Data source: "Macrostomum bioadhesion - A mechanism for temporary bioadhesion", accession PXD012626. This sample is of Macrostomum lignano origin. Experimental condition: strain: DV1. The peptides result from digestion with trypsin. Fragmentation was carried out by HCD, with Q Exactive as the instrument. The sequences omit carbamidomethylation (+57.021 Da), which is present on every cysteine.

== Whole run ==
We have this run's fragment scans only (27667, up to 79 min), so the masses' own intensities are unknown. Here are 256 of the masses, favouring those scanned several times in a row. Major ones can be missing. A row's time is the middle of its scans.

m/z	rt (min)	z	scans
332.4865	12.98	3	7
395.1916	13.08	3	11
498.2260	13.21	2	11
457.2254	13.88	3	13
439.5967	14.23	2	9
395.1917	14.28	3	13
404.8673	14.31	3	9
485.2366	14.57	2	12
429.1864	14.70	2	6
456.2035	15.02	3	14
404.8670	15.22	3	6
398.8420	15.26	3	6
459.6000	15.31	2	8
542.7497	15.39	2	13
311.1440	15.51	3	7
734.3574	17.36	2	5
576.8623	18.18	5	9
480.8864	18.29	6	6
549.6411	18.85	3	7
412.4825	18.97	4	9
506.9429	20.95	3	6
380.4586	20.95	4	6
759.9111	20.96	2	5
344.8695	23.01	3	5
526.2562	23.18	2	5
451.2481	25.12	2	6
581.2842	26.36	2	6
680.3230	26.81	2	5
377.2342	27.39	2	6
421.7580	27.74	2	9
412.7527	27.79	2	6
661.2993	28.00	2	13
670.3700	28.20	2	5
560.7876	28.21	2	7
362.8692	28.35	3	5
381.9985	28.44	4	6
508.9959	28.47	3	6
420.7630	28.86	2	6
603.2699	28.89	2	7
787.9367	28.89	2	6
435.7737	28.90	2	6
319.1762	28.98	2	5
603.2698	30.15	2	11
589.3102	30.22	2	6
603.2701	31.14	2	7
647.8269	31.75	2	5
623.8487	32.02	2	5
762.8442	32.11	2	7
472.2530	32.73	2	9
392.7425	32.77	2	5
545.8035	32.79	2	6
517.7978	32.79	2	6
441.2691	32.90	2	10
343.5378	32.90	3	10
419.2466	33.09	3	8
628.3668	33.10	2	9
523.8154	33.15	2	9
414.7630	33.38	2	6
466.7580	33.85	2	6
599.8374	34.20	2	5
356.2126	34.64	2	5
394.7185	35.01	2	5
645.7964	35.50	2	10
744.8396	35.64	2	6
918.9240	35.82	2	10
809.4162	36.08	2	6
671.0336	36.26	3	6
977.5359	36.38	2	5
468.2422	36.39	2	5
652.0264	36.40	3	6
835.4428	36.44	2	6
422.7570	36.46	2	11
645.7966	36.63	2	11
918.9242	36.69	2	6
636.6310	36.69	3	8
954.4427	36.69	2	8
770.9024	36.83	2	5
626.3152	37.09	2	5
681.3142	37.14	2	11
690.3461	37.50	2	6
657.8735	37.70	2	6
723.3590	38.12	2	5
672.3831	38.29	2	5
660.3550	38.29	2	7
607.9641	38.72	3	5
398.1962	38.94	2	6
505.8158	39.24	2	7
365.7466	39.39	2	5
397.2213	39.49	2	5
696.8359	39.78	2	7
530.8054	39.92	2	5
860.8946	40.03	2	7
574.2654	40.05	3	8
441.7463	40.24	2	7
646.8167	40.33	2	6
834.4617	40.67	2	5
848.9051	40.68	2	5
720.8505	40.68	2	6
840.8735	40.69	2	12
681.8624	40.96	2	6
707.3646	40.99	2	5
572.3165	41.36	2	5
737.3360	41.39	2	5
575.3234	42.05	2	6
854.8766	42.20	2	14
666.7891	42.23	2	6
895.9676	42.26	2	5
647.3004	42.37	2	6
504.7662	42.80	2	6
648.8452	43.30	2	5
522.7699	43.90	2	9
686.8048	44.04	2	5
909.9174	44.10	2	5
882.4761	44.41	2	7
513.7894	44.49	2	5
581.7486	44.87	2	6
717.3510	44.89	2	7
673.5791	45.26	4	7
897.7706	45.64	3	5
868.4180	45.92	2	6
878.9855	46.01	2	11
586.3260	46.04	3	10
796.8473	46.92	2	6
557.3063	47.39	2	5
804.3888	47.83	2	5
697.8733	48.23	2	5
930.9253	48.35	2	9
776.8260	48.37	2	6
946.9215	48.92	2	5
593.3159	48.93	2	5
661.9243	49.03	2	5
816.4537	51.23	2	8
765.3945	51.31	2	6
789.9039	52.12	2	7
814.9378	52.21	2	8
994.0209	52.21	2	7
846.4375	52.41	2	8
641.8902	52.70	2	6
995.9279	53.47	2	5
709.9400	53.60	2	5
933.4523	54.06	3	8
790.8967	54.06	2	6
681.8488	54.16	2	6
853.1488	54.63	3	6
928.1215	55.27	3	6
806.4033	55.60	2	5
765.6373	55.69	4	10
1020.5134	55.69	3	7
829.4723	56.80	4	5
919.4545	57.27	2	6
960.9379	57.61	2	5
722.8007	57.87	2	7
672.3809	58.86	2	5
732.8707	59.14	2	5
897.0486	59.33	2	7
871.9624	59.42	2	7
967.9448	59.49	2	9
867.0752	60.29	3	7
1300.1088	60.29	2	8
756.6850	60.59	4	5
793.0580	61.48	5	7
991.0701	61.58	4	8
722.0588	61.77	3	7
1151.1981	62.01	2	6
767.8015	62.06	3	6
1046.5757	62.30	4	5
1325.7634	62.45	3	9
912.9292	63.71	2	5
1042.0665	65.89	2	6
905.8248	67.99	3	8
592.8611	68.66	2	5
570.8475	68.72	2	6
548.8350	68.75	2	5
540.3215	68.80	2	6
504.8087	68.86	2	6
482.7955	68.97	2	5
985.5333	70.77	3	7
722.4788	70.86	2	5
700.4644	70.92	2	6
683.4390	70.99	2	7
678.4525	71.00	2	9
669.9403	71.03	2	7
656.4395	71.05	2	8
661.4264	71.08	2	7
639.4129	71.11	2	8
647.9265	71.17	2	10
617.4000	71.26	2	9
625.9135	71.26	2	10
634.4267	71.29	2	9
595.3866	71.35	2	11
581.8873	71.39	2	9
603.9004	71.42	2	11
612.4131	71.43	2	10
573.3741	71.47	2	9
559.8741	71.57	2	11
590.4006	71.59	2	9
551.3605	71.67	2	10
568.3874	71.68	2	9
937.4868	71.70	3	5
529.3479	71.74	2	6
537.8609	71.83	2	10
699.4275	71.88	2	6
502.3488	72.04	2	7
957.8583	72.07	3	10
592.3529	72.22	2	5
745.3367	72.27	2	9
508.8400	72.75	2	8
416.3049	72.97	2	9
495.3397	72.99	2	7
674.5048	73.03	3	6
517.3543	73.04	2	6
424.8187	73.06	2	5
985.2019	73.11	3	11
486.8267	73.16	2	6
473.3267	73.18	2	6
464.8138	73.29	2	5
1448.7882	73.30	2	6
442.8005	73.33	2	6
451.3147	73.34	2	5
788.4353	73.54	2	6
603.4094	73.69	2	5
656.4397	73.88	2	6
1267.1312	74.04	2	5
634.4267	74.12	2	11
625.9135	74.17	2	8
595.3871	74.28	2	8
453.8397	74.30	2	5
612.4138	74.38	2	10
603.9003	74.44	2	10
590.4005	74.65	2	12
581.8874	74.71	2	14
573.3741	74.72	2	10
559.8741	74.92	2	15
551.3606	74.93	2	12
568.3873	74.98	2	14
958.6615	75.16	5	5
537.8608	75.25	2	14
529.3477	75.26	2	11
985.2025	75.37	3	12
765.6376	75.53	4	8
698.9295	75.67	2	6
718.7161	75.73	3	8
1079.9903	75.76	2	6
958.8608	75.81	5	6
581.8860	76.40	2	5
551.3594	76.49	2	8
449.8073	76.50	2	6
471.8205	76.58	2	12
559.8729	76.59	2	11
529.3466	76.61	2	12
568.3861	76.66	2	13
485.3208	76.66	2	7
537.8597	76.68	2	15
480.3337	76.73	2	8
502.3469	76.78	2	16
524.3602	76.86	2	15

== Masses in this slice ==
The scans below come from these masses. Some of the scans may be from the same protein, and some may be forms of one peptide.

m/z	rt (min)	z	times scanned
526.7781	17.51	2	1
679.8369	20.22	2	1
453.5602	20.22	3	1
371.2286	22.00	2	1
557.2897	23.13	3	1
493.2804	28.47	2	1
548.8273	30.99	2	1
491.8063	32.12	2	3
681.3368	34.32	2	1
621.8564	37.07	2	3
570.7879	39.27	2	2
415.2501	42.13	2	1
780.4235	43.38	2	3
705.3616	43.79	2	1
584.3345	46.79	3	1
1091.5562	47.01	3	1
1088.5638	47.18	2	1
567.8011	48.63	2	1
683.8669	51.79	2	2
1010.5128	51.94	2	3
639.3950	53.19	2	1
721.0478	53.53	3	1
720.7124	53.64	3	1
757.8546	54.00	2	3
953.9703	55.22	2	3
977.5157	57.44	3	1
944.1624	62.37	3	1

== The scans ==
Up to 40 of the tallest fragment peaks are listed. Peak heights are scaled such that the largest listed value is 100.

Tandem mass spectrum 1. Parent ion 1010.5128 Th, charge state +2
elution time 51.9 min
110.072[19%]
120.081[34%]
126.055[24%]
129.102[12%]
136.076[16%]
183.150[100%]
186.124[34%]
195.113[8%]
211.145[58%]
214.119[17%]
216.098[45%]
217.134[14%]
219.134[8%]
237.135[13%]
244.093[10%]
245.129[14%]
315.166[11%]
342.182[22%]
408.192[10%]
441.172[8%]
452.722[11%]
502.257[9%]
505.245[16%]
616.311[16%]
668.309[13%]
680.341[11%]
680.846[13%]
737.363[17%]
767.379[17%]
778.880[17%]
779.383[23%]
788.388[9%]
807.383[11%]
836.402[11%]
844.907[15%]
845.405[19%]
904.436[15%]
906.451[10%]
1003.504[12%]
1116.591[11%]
What each peak is: y2 +VT 219.134, y8 904.436, y9 +V 1003.504, b2 +IP 211.145, b9 1116.591, y3-H2O 315.166, a2 183.150, int(PPF) 342.182, int(PFY) 408.192, int(PPFY) 505.245, int(PPFYY) 668.309, int(PPFYYV) 767.379, int(PFYYVH) 807.383, imm H 110.072, imm F 120.081, imm Y 136.076
Plausible peptides:
* IPPFYYVHVLDQNTNVT, 65%
Source protein: Major vault protein (A0A1I8JD39), if the peptide is right

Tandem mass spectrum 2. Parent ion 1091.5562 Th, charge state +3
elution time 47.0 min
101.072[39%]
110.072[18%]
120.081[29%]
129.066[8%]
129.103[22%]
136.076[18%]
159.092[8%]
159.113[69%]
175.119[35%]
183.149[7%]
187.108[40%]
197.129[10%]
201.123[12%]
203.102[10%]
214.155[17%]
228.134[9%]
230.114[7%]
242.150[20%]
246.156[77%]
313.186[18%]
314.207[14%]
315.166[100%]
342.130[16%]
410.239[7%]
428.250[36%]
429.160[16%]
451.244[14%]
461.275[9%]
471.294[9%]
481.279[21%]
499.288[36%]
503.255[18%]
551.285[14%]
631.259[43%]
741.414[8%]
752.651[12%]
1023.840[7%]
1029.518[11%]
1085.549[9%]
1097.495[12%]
What each peak is: y1 +R 175.119, y2 +A 246.156, y4 +QE 503.255, y7++ +RLE 451.244, y9++ +AE 551.285, b2 +SV 187.108, b3 +Q 315.166, b4 +L 428.250, b5 +A 499.288, b7 +IE 741.414, b4-H2O 410.239, b5-H2O 481.279, a2 159.113, a5 471.294, prec-NH3+++ 1085.549, int(TT) 203.102, int(QL-CO) 214.155, int(VQ) 228.134, int(QL) 242.150, int(QLA) 313.186, imm Q 101.072
Plausible peptides:
* SVQLAIEITTNSQEATARQEAERLEQEAR picked at isotope +1, 90%
Source protein: Major vault protein (A0A1I8JD39)

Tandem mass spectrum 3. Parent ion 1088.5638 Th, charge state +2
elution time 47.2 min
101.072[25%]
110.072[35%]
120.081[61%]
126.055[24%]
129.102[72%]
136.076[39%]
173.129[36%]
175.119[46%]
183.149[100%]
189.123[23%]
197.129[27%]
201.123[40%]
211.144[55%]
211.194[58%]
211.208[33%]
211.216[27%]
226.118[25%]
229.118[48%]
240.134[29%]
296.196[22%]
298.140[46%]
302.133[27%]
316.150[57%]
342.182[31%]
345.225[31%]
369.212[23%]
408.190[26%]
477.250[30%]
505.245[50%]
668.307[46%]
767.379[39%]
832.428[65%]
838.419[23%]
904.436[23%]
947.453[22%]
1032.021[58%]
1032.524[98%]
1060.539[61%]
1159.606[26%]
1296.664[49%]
What each peak is: y1 +R 175.119, y7 832.428, y8 +D 947.453, y9 +L 1060.539, y10 +V 1159.606, y11 +H 1296.664, y17++ 1032.021, b2 +IP 211.144, a2 183.149, int(PPF) 342.182, int(PFY) 408.190, int(PPFY) 505.245, int(PPFYY) 668.307, int(PPFYYV) 767.379, imm Q 101.072, imm H 110.072, imm F 120.081, imm Y 136.076, y17++ isotope 1032.524
Plausible peptides:
* IPPFYYVHVLDQNTNVTR, 90%
Source protein: Major vault protein (A0A1I8JD39)

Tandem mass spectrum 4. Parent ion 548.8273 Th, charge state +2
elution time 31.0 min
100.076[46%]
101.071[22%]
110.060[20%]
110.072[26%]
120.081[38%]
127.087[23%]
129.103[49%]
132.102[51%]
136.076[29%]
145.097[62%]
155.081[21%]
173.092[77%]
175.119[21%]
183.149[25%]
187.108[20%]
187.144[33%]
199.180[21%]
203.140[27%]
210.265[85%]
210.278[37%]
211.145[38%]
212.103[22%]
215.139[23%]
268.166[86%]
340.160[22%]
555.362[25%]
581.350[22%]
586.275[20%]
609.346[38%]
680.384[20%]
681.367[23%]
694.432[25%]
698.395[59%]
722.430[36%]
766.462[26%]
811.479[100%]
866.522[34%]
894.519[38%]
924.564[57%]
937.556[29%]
What each peak is: y1 +L 132.102, y2 +A 203.140, y6 698.395, y7 +I 811.479, y8 +I 924.564, b2 +AT 173.092, b5 +IIR 555.362, b7 +PN 766.462, b8 +Q 894.519, y6-NH3 681.367, b2-H2O 155.081, b3-H2O 268.166, a2 145.097, a8 866.522, int(TI-CO) 187.144, int(PN) 212.103, int(TI) 215.139, int(PNQ) 340.160, imm Q 101.071
Plausible peptides:
* ATIIRPNQAL, 99%
Source protein: Major vault protein (A0A1I8JD39)

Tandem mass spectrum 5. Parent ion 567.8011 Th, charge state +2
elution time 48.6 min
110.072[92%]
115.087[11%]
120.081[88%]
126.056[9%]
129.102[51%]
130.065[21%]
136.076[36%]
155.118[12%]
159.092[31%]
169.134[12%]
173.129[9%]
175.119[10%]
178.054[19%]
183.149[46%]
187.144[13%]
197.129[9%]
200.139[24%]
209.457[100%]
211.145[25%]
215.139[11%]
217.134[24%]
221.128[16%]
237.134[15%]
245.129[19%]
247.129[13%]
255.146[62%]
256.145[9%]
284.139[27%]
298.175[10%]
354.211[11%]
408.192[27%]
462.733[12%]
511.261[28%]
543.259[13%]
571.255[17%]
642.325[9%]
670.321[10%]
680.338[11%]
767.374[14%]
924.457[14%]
Relative to scan 3, the neutral mass is about 1041.53 Da lighter. Shared peaks include scan 3's b2. Moved by the same mass, divided by the ion's charge: that scan's y11 to 255.146 (y2 here), y17++ to 511.261 (y8++ here).
What each peak is: y2 +HV 255.146, y3 +V 354.211, y5 +YY 680.338, y7 +PF 924.457, y7++ 462.733, y8++ +P 511.261, b2 +IP 211.145, y2-H2O 237.134, a2 183.149, int(PF-CO) 217.134, int(PF) 245.129, int(PFY) 408.192, int(PFYY) 571.255, int(PFYYV) 670.321, int(PPFYYV) 767.374, imm H 110.072, imm F 120.081, imm Y 136.076
Plausible peptides:
* IPPFYYVHV, 99%
Source protein: Major vault protein (A0A1I8JD39)

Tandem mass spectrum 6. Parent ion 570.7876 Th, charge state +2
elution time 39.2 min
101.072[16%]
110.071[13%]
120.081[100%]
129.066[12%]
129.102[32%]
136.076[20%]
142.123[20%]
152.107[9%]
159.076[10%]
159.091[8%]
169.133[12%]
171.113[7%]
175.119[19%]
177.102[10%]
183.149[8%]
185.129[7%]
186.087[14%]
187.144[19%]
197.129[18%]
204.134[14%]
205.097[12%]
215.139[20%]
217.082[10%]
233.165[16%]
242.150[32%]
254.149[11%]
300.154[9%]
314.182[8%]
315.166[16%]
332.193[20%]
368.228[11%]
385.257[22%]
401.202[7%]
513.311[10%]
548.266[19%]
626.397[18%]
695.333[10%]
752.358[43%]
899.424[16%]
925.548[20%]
What each peak is: y2 +GK 204.134, y3 +Q 332.193, y5 +SE 548.266, y6 +F 695.333, y7 +G 752.358, y8 +F 899.424, b2 +GA 129.066, b3 +L 242.150, y1-H2O 129.102, y3-H2O 314.182, y3-NH3 315.166, a2 101.072, int(FG-CO) 177.102, int(AL) 185.129, int(QG) 186.087, int(FG) 205.097, int(SE) 217.082, imm F 120.081
Plausible peptides:
* GALFGFSEQGK, 99%
Source protein: Major vault protein (A0A1I8JD39)
Probably mixed in: LTGELLQPLR (2+, m/z 570.34): y1 175.119, b2 215.139, y3 385.257, b4 401.202, y4 513.311, y5 626.397, y8 925.548

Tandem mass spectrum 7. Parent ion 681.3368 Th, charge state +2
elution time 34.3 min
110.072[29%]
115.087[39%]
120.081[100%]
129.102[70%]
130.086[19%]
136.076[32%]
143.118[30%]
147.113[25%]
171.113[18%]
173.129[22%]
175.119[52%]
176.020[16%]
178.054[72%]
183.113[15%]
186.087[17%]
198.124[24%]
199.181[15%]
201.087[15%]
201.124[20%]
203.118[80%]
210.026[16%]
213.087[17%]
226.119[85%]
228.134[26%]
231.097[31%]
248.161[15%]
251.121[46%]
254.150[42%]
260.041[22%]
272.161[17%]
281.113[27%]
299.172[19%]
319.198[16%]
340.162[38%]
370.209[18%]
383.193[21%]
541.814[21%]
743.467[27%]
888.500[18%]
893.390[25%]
What each peak is: y1 +R 175.119, y7 893.390, b3 +GAV 228.134, b4 +A 299.172, b5 +A 370.209, imm H 110.072, imm F 120.081
Plausible peptides:
* GAVAAVGFDDFHR, 90%
Source protein: Major vault protein (A0A1I8JD39)

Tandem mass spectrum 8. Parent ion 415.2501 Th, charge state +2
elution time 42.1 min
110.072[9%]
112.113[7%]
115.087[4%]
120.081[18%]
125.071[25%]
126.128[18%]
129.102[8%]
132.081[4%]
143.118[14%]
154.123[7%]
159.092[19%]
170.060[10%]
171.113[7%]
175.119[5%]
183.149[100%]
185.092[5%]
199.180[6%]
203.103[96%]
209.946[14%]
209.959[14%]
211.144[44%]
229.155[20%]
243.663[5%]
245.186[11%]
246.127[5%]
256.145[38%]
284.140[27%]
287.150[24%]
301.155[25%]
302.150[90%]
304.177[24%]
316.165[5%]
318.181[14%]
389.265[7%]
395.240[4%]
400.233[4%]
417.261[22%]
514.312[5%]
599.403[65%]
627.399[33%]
What each peak is: y2 +PS 203.103, b2 +FR 304.177, b3 +I 417.261, b4 +P 514.312, b5 +L 627.399, y2-H2O 185.092, b2-NH3 287.150, b3-NH3 400.233, a3 389.265, a5 599.403, imm F 120.081
Plausible peptides:
* FRIPLPS, 90%
Source protein: Calcium uniporter protein (A0A1I8H5A7)

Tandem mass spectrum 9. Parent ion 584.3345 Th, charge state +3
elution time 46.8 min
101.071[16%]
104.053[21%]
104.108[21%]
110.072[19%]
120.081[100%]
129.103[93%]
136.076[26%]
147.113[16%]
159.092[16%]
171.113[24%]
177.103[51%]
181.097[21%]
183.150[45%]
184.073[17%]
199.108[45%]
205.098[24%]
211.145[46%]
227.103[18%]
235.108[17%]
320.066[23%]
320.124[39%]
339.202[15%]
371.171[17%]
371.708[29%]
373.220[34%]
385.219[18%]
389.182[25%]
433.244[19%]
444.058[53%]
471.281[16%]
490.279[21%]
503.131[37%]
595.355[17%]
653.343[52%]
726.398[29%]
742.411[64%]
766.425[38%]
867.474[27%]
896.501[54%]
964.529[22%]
What each peak is: y1 +K 147.113, y6 742.411, y6++ 371.708, b3 +LRD 385.219, b5 +PL 595.355, b6 +M 726.398, b8 +LG 896.501, y1-H2O 129.103, imm Q 101.071, imm M 104.053
Plausible peptides:
* LRDPLMLGLPLQQEK, 90%
Source protein: Calcium uniporter protein (A0A1I8H5A7)

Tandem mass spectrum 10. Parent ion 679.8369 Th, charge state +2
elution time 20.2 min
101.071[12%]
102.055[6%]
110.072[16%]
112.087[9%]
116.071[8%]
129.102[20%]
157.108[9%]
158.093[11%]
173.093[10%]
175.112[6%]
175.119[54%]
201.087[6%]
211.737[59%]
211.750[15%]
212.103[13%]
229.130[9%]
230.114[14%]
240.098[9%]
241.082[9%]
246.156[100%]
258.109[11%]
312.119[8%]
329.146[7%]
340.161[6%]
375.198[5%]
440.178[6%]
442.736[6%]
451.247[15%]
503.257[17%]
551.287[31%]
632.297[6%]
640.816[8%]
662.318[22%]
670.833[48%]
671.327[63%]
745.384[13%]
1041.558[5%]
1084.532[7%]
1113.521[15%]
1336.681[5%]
What each peak is: y1 +R 175.119, y2 +A 246.156, y3 +E 375.198, y4 +Q 503.257, y5 +E 632.297, y6 +L 745.384, y7++ +R 451.247, y9++ +AE 551.287, b2 +QE 258.109, b3 +A 329.146, b9 1113.521, y1-H2O 157.108, y1-NH3 158.093, y2-NH3 229.130, y7-NH3++ 442.736, y9-NH3 1084.532, b2-H2O 240.098, b2-NH3 241.082, b3-NH3 312.119, b4-H2O 440.178, a1 101.071, a2 230.114, prec-H2O++ 670.833, prec-NH3++ 671.327, int(EA-CO) 173.093, int(EA) 201.087, imm E 102.055, imm R-NH3 112.087
Plausible peptides:
* QEAERLEQEAR, 99%
Source protein: Major vault protein (A0A1I8JD39)

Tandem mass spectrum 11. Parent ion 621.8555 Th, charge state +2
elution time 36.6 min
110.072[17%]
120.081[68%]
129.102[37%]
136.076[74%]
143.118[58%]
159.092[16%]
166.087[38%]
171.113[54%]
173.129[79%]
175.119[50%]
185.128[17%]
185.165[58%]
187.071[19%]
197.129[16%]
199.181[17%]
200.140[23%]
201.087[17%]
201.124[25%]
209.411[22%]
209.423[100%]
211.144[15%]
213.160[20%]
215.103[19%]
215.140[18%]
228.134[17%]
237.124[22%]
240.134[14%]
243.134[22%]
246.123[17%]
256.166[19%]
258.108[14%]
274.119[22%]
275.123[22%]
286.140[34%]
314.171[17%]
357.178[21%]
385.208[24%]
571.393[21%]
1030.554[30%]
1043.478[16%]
What each peak is: y1 +R 175.119, y5 571.393, y9 1030.554, b2 +VL 213.160, a2 185.165
Plausible peptides:
* VLSENEGLILR, 45%
Source protein: Major vault protein (A0A1I8JD39), if the peptide is right

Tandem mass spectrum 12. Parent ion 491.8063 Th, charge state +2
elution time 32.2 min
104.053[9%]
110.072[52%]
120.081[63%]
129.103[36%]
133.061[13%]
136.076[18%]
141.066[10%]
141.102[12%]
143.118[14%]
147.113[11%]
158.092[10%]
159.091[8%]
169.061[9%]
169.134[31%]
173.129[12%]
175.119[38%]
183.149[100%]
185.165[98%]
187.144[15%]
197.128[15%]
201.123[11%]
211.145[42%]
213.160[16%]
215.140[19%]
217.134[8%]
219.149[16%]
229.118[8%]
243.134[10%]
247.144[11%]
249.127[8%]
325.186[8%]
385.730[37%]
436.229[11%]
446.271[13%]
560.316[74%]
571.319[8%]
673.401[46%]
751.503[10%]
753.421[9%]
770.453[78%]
What each peak is: y1 +R 175.119, y4 +SAL 446.271, y5 +N 560.316, y6 +L 673.401, y7 +P 770.453, y7++ 385.730, b2 +IV 213.160, y1-NH3 158.092, y7-NH3 753.421, a2 185.165, int(VP-CO) 169.134, int(PL-CO) 183.149, int(VP) 197.128, int(PL) 211.145, int(PLN) 325.186
Plausible peptides:
* IVPLNSALR, 99%
Source protein: a variant or close relative of Major vault protein (A0A1I8JD39)

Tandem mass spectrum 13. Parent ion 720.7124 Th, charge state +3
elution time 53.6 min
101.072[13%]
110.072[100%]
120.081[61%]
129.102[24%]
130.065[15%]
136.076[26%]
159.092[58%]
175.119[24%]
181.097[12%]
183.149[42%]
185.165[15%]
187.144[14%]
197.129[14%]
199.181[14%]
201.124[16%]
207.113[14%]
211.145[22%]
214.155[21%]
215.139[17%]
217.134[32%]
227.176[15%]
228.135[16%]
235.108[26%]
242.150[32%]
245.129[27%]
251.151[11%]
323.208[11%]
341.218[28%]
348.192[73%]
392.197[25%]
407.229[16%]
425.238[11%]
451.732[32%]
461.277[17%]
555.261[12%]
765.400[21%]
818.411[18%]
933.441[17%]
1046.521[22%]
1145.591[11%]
What each peak is: y1 +R 175.119, y7 818.411, y8 +D 933.441, y9 +L 1046.521, y10 +V 1145.591, b2 +IP 211.145, b6 765.400, a2 183.149, int(PFF) 392.197, int(PFFY) 555.261, imm Q 101.072, imm H 110.072, imm F 120.081, imm Y 136.076
Plausible peptides:
* IPPFFYLHVLDQNSNVTR, 90%
Source protein: a variant or close relative of Major vault protein (A0A1I8JD39)

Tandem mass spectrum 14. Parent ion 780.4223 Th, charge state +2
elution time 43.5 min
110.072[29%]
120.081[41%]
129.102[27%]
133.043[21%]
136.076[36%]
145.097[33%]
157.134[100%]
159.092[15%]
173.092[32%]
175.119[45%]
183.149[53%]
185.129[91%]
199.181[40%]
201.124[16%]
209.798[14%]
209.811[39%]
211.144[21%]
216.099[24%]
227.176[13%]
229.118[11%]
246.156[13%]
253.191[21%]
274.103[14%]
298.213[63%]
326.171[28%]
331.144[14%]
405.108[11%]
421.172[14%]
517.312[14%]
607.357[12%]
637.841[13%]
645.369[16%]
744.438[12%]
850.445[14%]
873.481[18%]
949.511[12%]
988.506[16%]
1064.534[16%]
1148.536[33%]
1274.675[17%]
What each peak is: y1 +R 175.119, y5 607.357, y7 +NE 850.445, y8 +V 949.511, y9 +D 1064.534, y11 +PL 1274.675, y11++ 637.841, b2 +TA 173.092, a2 145.097, int(PLD) 326.171, imm Y 136.076
Plausible peptides:
* TAIPLDVNEGIYVR, 95%
Source protein: Major vault protein (A0A1I8JD39)
Probably mixed in: ALLICDEVQTGLAR (2+, m/z 779.92): b2 185.129, y2 246.156, b3 298.213, y5 517.312, y6 645.369, y7 744.438, y8 873.481, y9 988.506, y10 1148.536

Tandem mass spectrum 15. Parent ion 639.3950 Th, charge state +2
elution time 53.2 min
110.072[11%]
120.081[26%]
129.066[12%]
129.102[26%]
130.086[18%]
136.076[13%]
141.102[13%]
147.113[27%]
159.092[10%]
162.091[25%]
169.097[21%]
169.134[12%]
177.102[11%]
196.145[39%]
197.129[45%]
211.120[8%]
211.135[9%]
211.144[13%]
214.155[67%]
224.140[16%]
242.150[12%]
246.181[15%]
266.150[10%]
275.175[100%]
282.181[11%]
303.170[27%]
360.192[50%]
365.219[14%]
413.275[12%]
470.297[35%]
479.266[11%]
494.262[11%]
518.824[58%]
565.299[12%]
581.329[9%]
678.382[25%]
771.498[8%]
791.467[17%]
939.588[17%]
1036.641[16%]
What each peak is: y1 +K 147.113, y2 +V 246.181, y7 771.498, y9 +PA 939.588, y9++ 470.297, y10 +P 1036.641, y10++ 518.824, b2 +QL 242.150, y1-H2O 129.102, y1-NH3 130.086, b2-H2O 224.140, a2 214.155, int(PPA) 266.150, int(PPAV) 365.219, int(PPAVE) 494.262, int(PPAVEA) 565.299, int(PAVEAL) 581.329
Plausible peptides:
* QLPPAVEALLVK, 90%
Source protein: a variant or close relative of Major vault protein (A0A1I8JD39)

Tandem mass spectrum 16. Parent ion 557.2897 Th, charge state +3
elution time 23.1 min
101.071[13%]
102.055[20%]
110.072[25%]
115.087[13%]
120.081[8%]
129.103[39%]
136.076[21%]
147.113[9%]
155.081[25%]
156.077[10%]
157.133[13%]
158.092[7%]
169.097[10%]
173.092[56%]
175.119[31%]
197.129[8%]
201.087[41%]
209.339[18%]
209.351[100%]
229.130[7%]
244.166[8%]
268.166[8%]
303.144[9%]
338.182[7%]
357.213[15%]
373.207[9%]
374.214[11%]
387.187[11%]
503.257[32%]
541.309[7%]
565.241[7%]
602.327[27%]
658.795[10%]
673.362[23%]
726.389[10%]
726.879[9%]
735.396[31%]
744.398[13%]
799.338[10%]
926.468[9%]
What each peak is: y1 +R 175.119, y3 +QA 374.214, y4 +E 503.257, y5 +V 602.327, y6 +A 673.362, y7 +A 744.398, y14++ 735.396, b2 +AE 201.087, b9 926.468, y1-NH3 158.092, y2-NH3 229.130, y7-H2O 726.389, y14-NH3++ 726.879, a2 173.092, imm Q 101.071, imm E 102.055
Plausible peptides:
* AEAARIEGQAAVEQAR, 90%
Source protein: Major vault protein (A0A1I8JD39)

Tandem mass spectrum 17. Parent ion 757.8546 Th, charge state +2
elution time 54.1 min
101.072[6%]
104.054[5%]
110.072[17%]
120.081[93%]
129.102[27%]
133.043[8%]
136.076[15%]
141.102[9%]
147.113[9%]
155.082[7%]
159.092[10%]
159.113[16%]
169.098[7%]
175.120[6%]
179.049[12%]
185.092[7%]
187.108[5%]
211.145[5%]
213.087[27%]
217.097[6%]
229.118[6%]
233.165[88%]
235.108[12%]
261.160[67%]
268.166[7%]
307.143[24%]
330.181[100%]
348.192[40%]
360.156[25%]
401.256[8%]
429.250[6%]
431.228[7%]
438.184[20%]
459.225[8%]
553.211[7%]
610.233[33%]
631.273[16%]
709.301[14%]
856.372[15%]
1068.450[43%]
What each peak is: y1 +K 147.113, y2 +C 307.143, y3 +M 438.184, y4 +D 553.211, y5 +G 610.233, y6 +V 709.301, y7 +F 856.372, y9 +PD 1068.450, b2 +LF 261.160, b3 +S 348.192, y1-H2O 129.102, b3-H2O 330.181, b4-H2O 429.250, a2 233.165, int(SV-CO) 159.113, int(SV-H2O) 169.098, int(PD-CO) 185.092, int(SV) 187.108, int(PD) 213.087, int(FS-H2O) 217.097, int(FS) 235.108, int(PDF) 360.156, int(FSVP) 431.228, int(VPDF) 459.225, int(PDFVGD) 631.273, imm M 104.054, imm F 120.081, imm C(cam) 133.043
Plausible peptides:
* LFSVPDFVGDMCK, 99%
Source protein: Major vault protein (A0A1I8JD39)

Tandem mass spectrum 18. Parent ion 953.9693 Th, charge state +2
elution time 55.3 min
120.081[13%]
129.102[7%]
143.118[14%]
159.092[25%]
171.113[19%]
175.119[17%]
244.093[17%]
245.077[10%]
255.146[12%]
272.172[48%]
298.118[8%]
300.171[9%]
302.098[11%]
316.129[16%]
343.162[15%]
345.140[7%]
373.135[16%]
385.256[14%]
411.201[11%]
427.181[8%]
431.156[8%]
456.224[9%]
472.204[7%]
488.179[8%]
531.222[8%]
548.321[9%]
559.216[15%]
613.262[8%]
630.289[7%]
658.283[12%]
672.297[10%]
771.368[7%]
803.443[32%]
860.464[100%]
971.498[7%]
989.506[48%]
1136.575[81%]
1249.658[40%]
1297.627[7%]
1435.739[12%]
What each peak is: y1 +R 175.119, y2 +P 272.172, y3 +L 385.256, y4 +Y 548.321, y7 +PGT 803.443, y8 +G 860.464, y9 +E 989.506, y10 +F 1136.575, y11 +L 1249.658, y12 +W 1435.739, b2 +VA 171.113, b4 +GD 343.162, b5 +E 472.204, b6 +W 658.283, b7 +L 771.368, y2-NH3 255.146, y9-H2O 971.498, a2 143.118, a6 630.289, int(AGD) 244.093, int(DE) 245.077, int(EW-H2O) 298.118, int(WL) 300.171, int(GDE) 302.098, int(EW) 316.129, int(AGDE) 373.135, int(DEW) 431.156, int(GDEW) 488.179, imm F 120.081, imm W 159.092
Plausible peptides:
* VAGDEWLFEGPGTYLPR, 99%
Source protein: Major vault protein (A0A1I8JD39)

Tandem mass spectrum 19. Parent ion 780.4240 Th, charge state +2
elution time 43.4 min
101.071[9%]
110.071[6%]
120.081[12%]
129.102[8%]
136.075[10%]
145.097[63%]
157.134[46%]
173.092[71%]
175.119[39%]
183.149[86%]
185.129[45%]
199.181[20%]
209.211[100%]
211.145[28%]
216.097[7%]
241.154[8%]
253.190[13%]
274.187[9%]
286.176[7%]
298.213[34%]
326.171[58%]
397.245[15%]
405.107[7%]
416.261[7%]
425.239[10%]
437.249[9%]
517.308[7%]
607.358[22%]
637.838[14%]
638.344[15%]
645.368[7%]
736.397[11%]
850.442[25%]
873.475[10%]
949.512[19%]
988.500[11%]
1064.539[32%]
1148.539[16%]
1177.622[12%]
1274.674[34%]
The same precursor as scan 14 and at about the same time. Shared peaks include scan 14's b2, y1, y5, y7, y8, y9, y11 and y11++.
What each peak is: y1 +R 175.119, y2 +V 274.187, y3 +Y 437.249, y5 +GI 607.358, y6 +E 736.397, y7 +N 850.442, y8 +V 949.512, y9 +D 1064.539, y10 +L 1177.622, y11 +P 1274.674, y11++ 637.838, b2 +TA 173.092, b3 +I 286.176, a2 145.097, int(PLD) 326.171, int(PLDV) 425.239, imm Y 136.075, y11++ isotope 638.344
Plausible peptides:
* TAIPLDVNEGIYVR, 99%
Source protein: Major vault protein (A0A1I8JD39)

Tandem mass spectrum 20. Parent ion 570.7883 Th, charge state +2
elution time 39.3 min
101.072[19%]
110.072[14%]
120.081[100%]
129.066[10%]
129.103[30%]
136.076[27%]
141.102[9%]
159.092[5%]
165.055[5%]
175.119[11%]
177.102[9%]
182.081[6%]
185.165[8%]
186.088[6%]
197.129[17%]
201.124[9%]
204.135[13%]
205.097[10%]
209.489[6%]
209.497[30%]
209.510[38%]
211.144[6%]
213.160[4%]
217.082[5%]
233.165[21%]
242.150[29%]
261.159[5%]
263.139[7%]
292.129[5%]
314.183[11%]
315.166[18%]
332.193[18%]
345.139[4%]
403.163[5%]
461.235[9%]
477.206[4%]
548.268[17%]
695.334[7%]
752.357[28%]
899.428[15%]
Same precursor as scan 6 and at about the same time. Recurring here: that scan's b2, b3, y2, y3, y5, y6, y7 and y8.
What each peak is: y2 +GK 204.135, y3 +Q 332.193, y4 +E 461.235, y5 +S 548.268, y6 +F 695.334, y7 +G 752.357, y8 +F 899.428, b2 +GA 129.066, b3 +L 242.150, y1-H2O 129.103, y3-H2O 314.183, y3-NH3 315.166, a2 101.072, int(FG-CO) 177.102, int(QG) 186.088, int(FG) 205.097, int(SE) 217.082, int(LF-CO) 233.165, int(LF) 261.159, int(GFS) 292.129, int(SEQ) 345.139, imm F 120.081
Plausible peptides:
* GALFGFSEQGK, 99%
Source protein: Major vault protein (A0A1I8JD39)

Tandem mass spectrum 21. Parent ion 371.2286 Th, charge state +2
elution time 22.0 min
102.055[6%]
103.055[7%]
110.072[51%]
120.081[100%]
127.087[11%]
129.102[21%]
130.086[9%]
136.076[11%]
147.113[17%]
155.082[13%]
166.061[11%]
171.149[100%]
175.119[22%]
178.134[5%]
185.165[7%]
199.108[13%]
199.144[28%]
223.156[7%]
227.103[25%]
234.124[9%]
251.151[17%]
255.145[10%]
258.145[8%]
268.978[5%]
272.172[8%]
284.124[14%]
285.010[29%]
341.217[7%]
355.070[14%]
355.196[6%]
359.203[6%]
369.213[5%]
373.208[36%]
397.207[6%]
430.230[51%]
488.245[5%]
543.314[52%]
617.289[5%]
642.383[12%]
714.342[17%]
What each peak is: y1 +K 147.113, y3 +PE 373.208, y4 +G 430.230, y5 +L 543.314, y6 +V 642.383, b2 +VV 199.144, y1-H2O 129.102, y1-NH3 130.086, y2-H2O 258.145, y3-H2O 355.196, a2 171.149, int(GP-CO) 127.087, int(GP) 155.082, int(PE-CO) 199.108, int(PE) 227.103, int(GPE) 284.124, int(LGPE) 397.207, imm E 102.055
Plausible peptides:
* VVLGPEK, 99%
Source protein: Major vault protein (A0A1I8JD39)

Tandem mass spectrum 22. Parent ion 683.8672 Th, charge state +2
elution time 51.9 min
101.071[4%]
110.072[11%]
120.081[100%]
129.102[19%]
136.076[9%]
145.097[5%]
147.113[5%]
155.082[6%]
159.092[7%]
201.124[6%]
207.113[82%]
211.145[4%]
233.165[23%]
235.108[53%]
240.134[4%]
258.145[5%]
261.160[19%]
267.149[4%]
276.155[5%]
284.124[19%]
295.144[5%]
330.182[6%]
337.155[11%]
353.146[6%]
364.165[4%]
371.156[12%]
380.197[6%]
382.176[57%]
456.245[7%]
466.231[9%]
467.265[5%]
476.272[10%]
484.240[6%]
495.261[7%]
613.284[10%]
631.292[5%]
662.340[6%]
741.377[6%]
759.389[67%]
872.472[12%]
What each peak is: y1 +K 147.113, y2 +E 276.155, y4 +SL 476.272, y6 +GE 662.340, y7 +P 759.389, y7++ 380.197, y8 +L 872.472, b2 +SF 235.108, b3 +F 382.176, b4 +L 495.261, y1-H2O 129.102, y2-H2O 258.145, y7-H2O 741.377, b3-H2O 364.165, a2 207.113, a4 467.265, int(PG) 155.082, int(SL) 201.124, int(LP) 211.145, int(FL-CO) 233.165, int(FL) 261.160, int(FF-CO) 267.149, int(PGE) 284.124, int(FF) 295.144, int(PGES) 371.156, int(PGESL) 484.240, int(PGESLE) 613.284, imm F 120.081
Plausible peptides:
* SFFLLPGESLEK, 99%
Source protein: Major vault protein (A0A1I8JD39)

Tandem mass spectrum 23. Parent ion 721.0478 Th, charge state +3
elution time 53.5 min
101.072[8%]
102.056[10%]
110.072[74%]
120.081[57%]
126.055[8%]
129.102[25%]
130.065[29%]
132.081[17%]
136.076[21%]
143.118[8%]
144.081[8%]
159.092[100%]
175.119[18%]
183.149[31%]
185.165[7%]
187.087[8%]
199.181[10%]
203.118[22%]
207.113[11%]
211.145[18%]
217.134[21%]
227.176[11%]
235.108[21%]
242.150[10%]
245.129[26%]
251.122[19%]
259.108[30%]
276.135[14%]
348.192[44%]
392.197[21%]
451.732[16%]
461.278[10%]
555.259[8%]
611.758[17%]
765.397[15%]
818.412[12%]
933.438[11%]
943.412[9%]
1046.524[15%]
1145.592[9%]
What each peak is: y1 +R 175.119, y7 818.412, y8 +D 933.438, y9 +L 1046.524, y10 +V 1145.592, b2 +IP 211.145, b6 765.397, a2 183.149, int(PFF) 392.197, int(PFFY) 555.259, imm Q 101.072, imm H 110.072, imm F 120.081, imm Y 136.076
Plausible peptides:
* IPPFFYLHVLDQNSNVTR picked at isotope +1, 90%
Source protein: a variant or close relative of Major vault protein (A0A1I8JD39)

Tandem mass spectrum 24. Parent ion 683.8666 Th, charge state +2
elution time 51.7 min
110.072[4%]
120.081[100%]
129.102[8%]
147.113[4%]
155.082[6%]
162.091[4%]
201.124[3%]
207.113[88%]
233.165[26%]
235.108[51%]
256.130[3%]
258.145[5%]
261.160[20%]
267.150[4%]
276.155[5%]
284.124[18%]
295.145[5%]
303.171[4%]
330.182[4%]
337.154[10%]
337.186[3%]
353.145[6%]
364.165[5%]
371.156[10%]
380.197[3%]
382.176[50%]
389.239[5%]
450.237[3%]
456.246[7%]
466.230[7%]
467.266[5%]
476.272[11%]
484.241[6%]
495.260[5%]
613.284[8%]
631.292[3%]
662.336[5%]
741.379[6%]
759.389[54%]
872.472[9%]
Same precursor as scan 22 and at about the same time. Shared peaks include that scan's b4, y1, y2, y4, y6, y7, y7++ and y8.
What each peak is: y1 +K 147.113, y2 +E 276.155, y3 +L 389.239, y4 +S 476.272, y6 +GE 662.336, y7 +P 759.389, y7++ 380.197, y8 +L 872.472, b2 +SF 235.108, b3 +F 382.176, b4 +L 495.260, y1-H2O 129.102, y2-H2O 258.145, y7-H2O 741.379, b3-H2O 364.165, a2 207.113, a4 467.266, int(PG) 155.082, int(SL) 201.124, int(FL-CO) 233.165, int(FL) 261.160, int(FF-CO) 267.150, int(PGE) 284.124, int(FF) 295.145, int(PGES) 371.156, int(PGESL) 484.241, int(PGESLE) 613.284, imm F 120.081
Plausible peptides:
* SFFLLPGESLEK, 99%
Source protein: Major vault protein (A0A1I8JD39)

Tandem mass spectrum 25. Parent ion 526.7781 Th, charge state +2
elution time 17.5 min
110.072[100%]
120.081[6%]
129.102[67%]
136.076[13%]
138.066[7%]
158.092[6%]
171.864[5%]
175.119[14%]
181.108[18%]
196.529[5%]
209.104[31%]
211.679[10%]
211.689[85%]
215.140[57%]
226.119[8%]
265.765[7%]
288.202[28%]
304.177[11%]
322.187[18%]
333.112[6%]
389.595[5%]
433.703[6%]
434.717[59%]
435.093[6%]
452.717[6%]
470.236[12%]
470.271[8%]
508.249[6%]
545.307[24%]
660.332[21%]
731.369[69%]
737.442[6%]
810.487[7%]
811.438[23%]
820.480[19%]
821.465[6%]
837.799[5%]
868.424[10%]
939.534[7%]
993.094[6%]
What each peak is: y1 +R 175.119, y2 +I 288.202, y4 +QE 545.307, y5 +D 660.332, y6 +A 731.369, y7 +H 868.424, y7++ 434.717, y8++ +A 470.236, b3 +LAH 322.187, b5 +AD 508.249, y1-NH3 158.092, b3-H2O 304.177, int(AH-CO) 181.108, int(AH) 209.104, imm H 110.072
Plausible peptides:
* LAHADQEIR, 99%
Source protein: Major vault protein (A0A1I8JD39)

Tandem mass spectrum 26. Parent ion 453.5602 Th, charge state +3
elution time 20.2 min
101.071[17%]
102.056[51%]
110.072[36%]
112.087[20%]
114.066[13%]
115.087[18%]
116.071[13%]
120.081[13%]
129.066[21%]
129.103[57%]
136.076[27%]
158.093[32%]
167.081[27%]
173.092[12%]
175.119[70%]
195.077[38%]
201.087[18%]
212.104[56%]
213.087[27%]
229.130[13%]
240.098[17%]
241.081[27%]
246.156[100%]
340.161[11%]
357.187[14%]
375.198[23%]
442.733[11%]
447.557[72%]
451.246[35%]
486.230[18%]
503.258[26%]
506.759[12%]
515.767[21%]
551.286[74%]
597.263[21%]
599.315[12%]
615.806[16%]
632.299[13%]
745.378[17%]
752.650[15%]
Same neutral mass as scan 10, at another charge and at about the same time. Shared peaks include that scan's y1, y2, y3, y4, y5, y6, y7++ and y9++.
What each peak is: y1 +R 175.119, y2 +A 246.156, y3 +E 375.198, y4 +Q 503.258, y5 +E 632.299, y6 +L 745.378, y7++ +R 451.246, y8++ +E 515.767, y9++ +A 551.286, y10++ +E 615.806, y1-NH3 158.093, y2-NH3 229.130, y3-H2O 357.187, y4-NH3 486.230, y7-NH3++ 442.733, y8-H2O++ 506.759, b2-H2O 240.098, b2-NH3 241.081, b5-NH3 597.263, a1 101.071, prec-H2O+++ 447.557, int(EA-CO) 173.092, int(EA) 201.087, imm E 102.056, imm R-NH3 112.087
Plausible peptides:
* QEAERLEQEAR, 99%
Source protein: Major vault protein (A0A1I8JD39)

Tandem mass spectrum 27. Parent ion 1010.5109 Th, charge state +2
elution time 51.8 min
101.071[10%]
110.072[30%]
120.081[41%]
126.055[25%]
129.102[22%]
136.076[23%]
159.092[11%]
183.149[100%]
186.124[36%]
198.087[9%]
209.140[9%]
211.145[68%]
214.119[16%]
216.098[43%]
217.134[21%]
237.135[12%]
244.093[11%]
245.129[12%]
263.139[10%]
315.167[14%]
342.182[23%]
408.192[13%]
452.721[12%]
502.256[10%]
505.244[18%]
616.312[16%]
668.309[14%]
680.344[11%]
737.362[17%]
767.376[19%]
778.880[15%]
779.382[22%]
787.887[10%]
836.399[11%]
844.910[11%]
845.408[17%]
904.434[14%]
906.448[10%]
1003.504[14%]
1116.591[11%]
Compared with scan 3, this peptide measures about 156.11 Da lighter. The peaks in common include that scan's b2. Moved by the same mass: that scan's y9 to 904.434 (y8 here), y10 to 1003.504 (y9 here).
What each peak is: y8 904.434, y9 +V 1003.504, b2 +IP 211.145, b9 1116.591, y3-H2O 315.167, a2 183.149, int(PPF) 342.182, int(PFY) 408.192, int(PPFY) 505.244, int(PPFYY) 668.309, int(PPFYYV) 767.376, imm Q 101.071, imm H 110.072, imm F 120.081, imm Y 136.076
Plausible peptides:
* IPPFYYVHVLDQNTNVT, 50%
Source protein: Major vault protein (A0A1I8JD39), if the peptide is right

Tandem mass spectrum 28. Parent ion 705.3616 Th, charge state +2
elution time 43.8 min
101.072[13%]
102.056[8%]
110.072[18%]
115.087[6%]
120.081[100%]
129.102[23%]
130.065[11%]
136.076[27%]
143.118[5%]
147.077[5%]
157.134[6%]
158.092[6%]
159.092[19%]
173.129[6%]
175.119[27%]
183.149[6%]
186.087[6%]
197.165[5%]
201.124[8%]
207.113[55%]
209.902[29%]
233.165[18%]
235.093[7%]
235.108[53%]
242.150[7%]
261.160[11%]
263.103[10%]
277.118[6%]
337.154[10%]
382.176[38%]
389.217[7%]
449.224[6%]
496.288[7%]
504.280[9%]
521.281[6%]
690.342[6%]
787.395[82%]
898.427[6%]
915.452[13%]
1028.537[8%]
What each peak is: y1 +R 175.119, y4 +SLE 504.280, y6 +GE 690.342, y7 +P 787.395, y8 +Q 915.452, y9 +L 1028.537, b2 +SF 235.108, b3 +F 382.176, y1-NH3 158.092, y8-NH3 898.427, y8-H2O++ 449.224, a2 207.113, int(SL-CO) 173.129, int(SL) 201.124, int(FL-CO) 233.165, int(LQ) 242.150, int(FL) 261.160, int(FLQ) 389.217, imm Q 101.072, imm E 102.056, imm F 120.081
Plausible peptides:
* SFFLQPGESLER, 90%
Source protein: a variant or close relative of Major vault protein (A0A1I8JD39)

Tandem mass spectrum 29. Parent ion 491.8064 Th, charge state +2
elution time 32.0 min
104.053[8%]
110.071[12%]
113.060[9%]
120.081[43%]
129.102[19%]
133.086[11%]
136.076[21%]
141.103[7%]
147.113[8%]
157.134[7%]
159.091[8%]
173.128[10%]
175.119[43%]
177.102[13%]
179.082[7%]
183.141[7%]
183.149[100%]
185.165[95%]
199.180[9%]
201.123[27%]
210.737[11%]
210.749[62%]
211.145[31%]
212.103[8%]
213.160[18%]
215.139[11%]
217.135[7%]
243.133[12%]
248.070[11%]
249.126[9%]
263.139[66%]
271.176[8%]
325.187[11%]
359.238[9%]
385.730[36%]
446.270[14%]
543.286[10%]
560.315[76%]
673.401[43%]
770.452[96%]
The same precursor as scan 12 and at about the same time. The peaks in common include that scan's b2, y1, y4, y5, y6, y7 and y7++.
What each peak is: y1 +R 175.119, y3 +AL 359.238, y4 +S 446.270, y5 +N 560.315, y6 +L 673.401, y7 +P 770.452, y7++ 385.730, b2 +IV 213.160, y2-NH3 271.176, y5-NH3 543.286, a2 185.165, int(PL-CO) 183.149, int(PL) 211.145, int(PLN) 325.187
Plausible peptides:
* IVPLNSALR, 99%
Source protein: a variant or close relative of Major vault protein (A0A1I8JD39)

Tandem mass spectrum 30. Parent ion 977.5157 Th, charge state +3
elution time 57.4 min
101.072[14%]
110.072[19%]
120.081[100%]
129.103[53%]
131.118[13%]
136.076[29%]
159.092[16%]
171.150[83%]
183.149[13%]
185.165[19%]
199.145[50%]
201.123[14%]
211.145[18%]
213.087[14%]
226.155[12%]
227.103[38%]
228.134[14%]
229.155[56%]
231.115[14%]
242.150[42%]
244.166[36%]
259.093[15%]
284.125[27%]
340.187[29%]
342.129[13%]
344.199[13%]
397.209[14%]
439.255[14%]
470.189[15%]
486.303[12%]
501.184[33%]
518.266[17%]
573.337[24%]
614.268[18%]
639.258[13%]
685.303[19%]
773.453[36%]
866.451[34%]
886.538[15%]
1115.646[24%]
What each peak is: y2 +PK 244.166, y5 +GGK 486.303, y6 +S 573.337, y8 +SL 773.453, y9 +L 886.538, y11 +TQ 1115.646, y16++ 866.451, b2 +VV 199.145, y1-H2O 129.103, y2-H2O 226.155, a2 171.150, int(GPE) 284.125, int(PEL) 340.187, int(PDE) 342.129, int(LVM) 344.199, int(GPEL) 397.209, int(PELV) 439.255, int(PDEQ) 470.189, imm Q 101.072, imm F 120.081
Plausible peptides:
* VVFGPELVMLNPDEQFTQLSLSGGKPK, 90%
Source protein: Major vault protein (A0A1I8JD39)

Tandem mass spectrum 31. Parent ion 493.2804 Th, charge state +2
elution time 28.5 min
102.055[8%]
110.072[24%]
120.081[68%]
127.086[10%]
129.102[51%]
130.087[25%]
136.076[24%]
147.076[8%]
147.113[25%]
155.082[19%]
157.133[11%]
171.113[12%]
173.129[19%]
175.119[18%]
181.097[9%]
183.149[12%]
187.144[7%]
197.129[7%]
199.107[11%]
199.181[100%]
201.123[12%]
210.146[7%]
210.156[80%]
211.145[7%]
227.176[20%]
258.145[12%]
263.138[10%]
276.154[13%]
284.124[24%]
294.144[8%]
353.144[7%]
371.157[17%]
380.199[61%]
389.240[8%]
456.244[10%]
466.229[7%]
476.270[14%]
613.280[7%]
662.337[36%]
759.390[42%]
Compared with scan 24, this peptide measures about 381.17 Da lighter. Shared peaks include that scan's y1, y2, y3, y4, y6, y7 and y7++.
What each peak is: y1 +K 147.113, y2 +E 276.154, y3 +L 389.240, y4 +S 476.270, y6 +GE 662.337, y7 +P 759.390, y7++ 380.199, b2 +LL 227.176, y1-H2O 129.102, y1-NH3 130.087, y2-H2O 258.145, a2 199.181, int(PG-CO) 127.086, int(PG) 155.082, int(SL-CO) 173.129, int(LP-CO) 183.149, int(SL) 201.123, int(LP) 211.145, int(PGE) 284.124, int(PGES) 371.157, int(PGESLE) 613.280, imm E 102.055
Plausible peptides:
* LLPGESLEK, 99%
Source protein: Major vault protein (A0A1I8JD39)

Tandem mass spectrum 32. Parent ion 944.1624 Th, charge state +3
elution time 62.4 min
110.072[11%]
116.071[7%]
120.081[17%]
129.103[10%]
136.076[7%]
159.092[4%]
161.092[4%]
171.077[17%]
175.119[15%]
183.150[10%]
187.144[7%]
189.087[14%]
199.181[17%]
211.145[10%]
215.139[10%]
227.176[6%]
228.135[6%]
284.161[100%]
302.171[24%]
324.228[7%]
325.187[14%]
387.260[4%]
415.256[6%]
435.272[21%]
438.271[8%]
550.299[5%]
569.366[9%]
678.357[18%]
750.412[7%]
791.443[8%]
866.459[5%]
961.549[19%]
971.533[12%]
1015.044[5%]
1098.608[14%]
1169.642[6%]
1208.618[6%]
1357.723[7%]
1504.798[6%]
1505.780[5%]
What each peak is: y1 +R 175.119, y3 +FL 435.272, y4 +D 550.299, y6 +GA 678.357, y7 +I 791.443, y9 +GL 961.549, y10 +H 1098.608, y11 +A 1169.642, y13 +ST 1357.723, y14 +F 1504.798, y16++ +NL 866.459, y18++ +PI 971.533, y19++ +S 1015.044, y23++ 1208.618, b2 +ST 189.087, b3 +L 302.171, b4 +I 415.256, b2-H2O 171.077, b3-H2O 284.161, a2 161.092, a4 387.260, int(PI-CO) 183.150, int(TL-CO) 187.144, int(LI-CO) 199.181, int(PI) 211.145, int(TL) 215.139, int(LI) 227.176, int(IN) 228.135, int(PIN) 325.187, int(PINL) 438.271, imm H 110.072, imm F 120.081
Plausible peptides:
* STLITDGNSPINLFSTAHGLIGADFLR, 99%
Source protein: a variant or close relative of Major vault protein (A0A1I8JD39)

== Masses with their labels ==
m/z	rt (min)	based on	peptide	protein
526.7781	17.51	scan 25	LAHADQEIR	Major vault protein (A0A1I8JD39)
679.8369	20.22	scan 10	QEAERLEQEAR	Major vault protein (A0A1I8JD39)
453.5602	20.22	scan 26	QEAERLEQEAR	Major vault protein (A0A1I8JD39)
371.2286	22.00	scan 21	VVLGPEK	Major vault protein (A0A1I8JD39)
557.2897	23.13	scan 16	AEAARIEGQAAVEQAR	Major vault protein (A0A1I8JD39)
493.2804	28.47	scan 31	LLPGESLEK	Major vault protein (A0A1I8JD39)
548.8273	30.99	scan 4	ATIIRPNQAL	Major vault protein (A0A1I8JD39)
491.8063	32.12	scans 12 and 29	IVPLNSALR	a variant or close relative of Major vault protein (A0A1I8JD39)
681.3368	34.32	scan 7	GAVAAVGFDDFHR	Major vault protein (A0A1I8JD39)
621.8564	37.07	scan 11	VLSENEGLILR (only a guess)	Major vault protein (A0A1I8JD39), if the peptide is right
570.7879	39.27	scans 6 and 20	GALFGFSEQGK	Major vault protein (A0A1I8JD39)
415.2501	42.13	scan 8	FRIPLPS	Calcium uniporter protein (A0A1I8H5A7)
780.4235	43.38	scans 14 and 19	TAIPLDVNEGIYVR	Major vault protein (A0A1I8JD39)
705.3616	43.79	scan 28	SFFLQPGESLER	a variant or close relative of Major vault protein (A0A1I8JD39)
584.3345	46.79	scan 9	LRDPLMLGLPLQQEK	Calcium uniporter protein (A0A1I8H5A7)
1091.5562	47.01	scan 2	SVQLAIEITTNSQEATARQEAERLEQEAR picked at isotope +1	Major vault protein (A0A1I8JD39)
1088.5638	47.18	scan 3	IPPFYYVHVLDQNTNVTR	Major vault protein (A0A1I8JD39)
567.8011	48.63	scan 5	IPPFYYVHV	Major vault protein (A0A1I8JD39)
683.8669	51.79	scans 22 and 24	SFFLLPGESLEK	Major vault protein (A0A1I8JD39)
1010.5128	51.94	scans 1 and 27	IPPFYYVHVLDQNTNVT (uncertain)	Major vault protein (A0A1I8JD39), if the peptide is right
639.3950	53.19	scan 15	QLPPAVEALLVK	a variant or close relative of Major vault protein (A0A1I8JD39)
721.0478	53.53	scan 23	IPPFFYLHVLDQNSNVTR picked at isotope +1	a variant or close relative of Major vault protein (A0A1I8JD39)
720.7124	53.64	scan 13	IPPFFYLHVLDQNSNVTR	a variant or close relative of Major vault protein (A0A1I8JD39)
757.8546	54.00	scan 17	LFSVPDFVGDMCK	Major vault protein (A0A1I8JD39)
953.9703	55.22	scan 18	VAGDEWLFEGPGTYLPR	Major vault protein (A0A1I8JD39)
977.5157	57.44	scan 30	VVFGPELVMLNPDEQFTQLSLSGGKPK	Major vault protein (A0A1I8JD39)
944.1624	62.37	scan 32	STLITDGNSPINLFSTAHGLIGADFLR	a variant or close relative of Major vault protein (A0A1I8JD39)

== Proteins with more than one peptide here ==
- Scans 2, 3, 4, 5, 6, 7, 10, 12, 13, 14, 15, 16, 17, 18, 19, 20, 21, 22, 23, 24, 25, 26, 28, 29, 30, 31 and 32: 21 peptides of Major vault protein (A0A1I8JD39) or of its close relatives. Scans 1, 11 and 27 may belong here too.
- Scans 8 and 9: 2 peptides of Calcium uniporter protein (A0A1I8H5A7). These scans cover residues 57-63 and 305-319 of its 328 residues.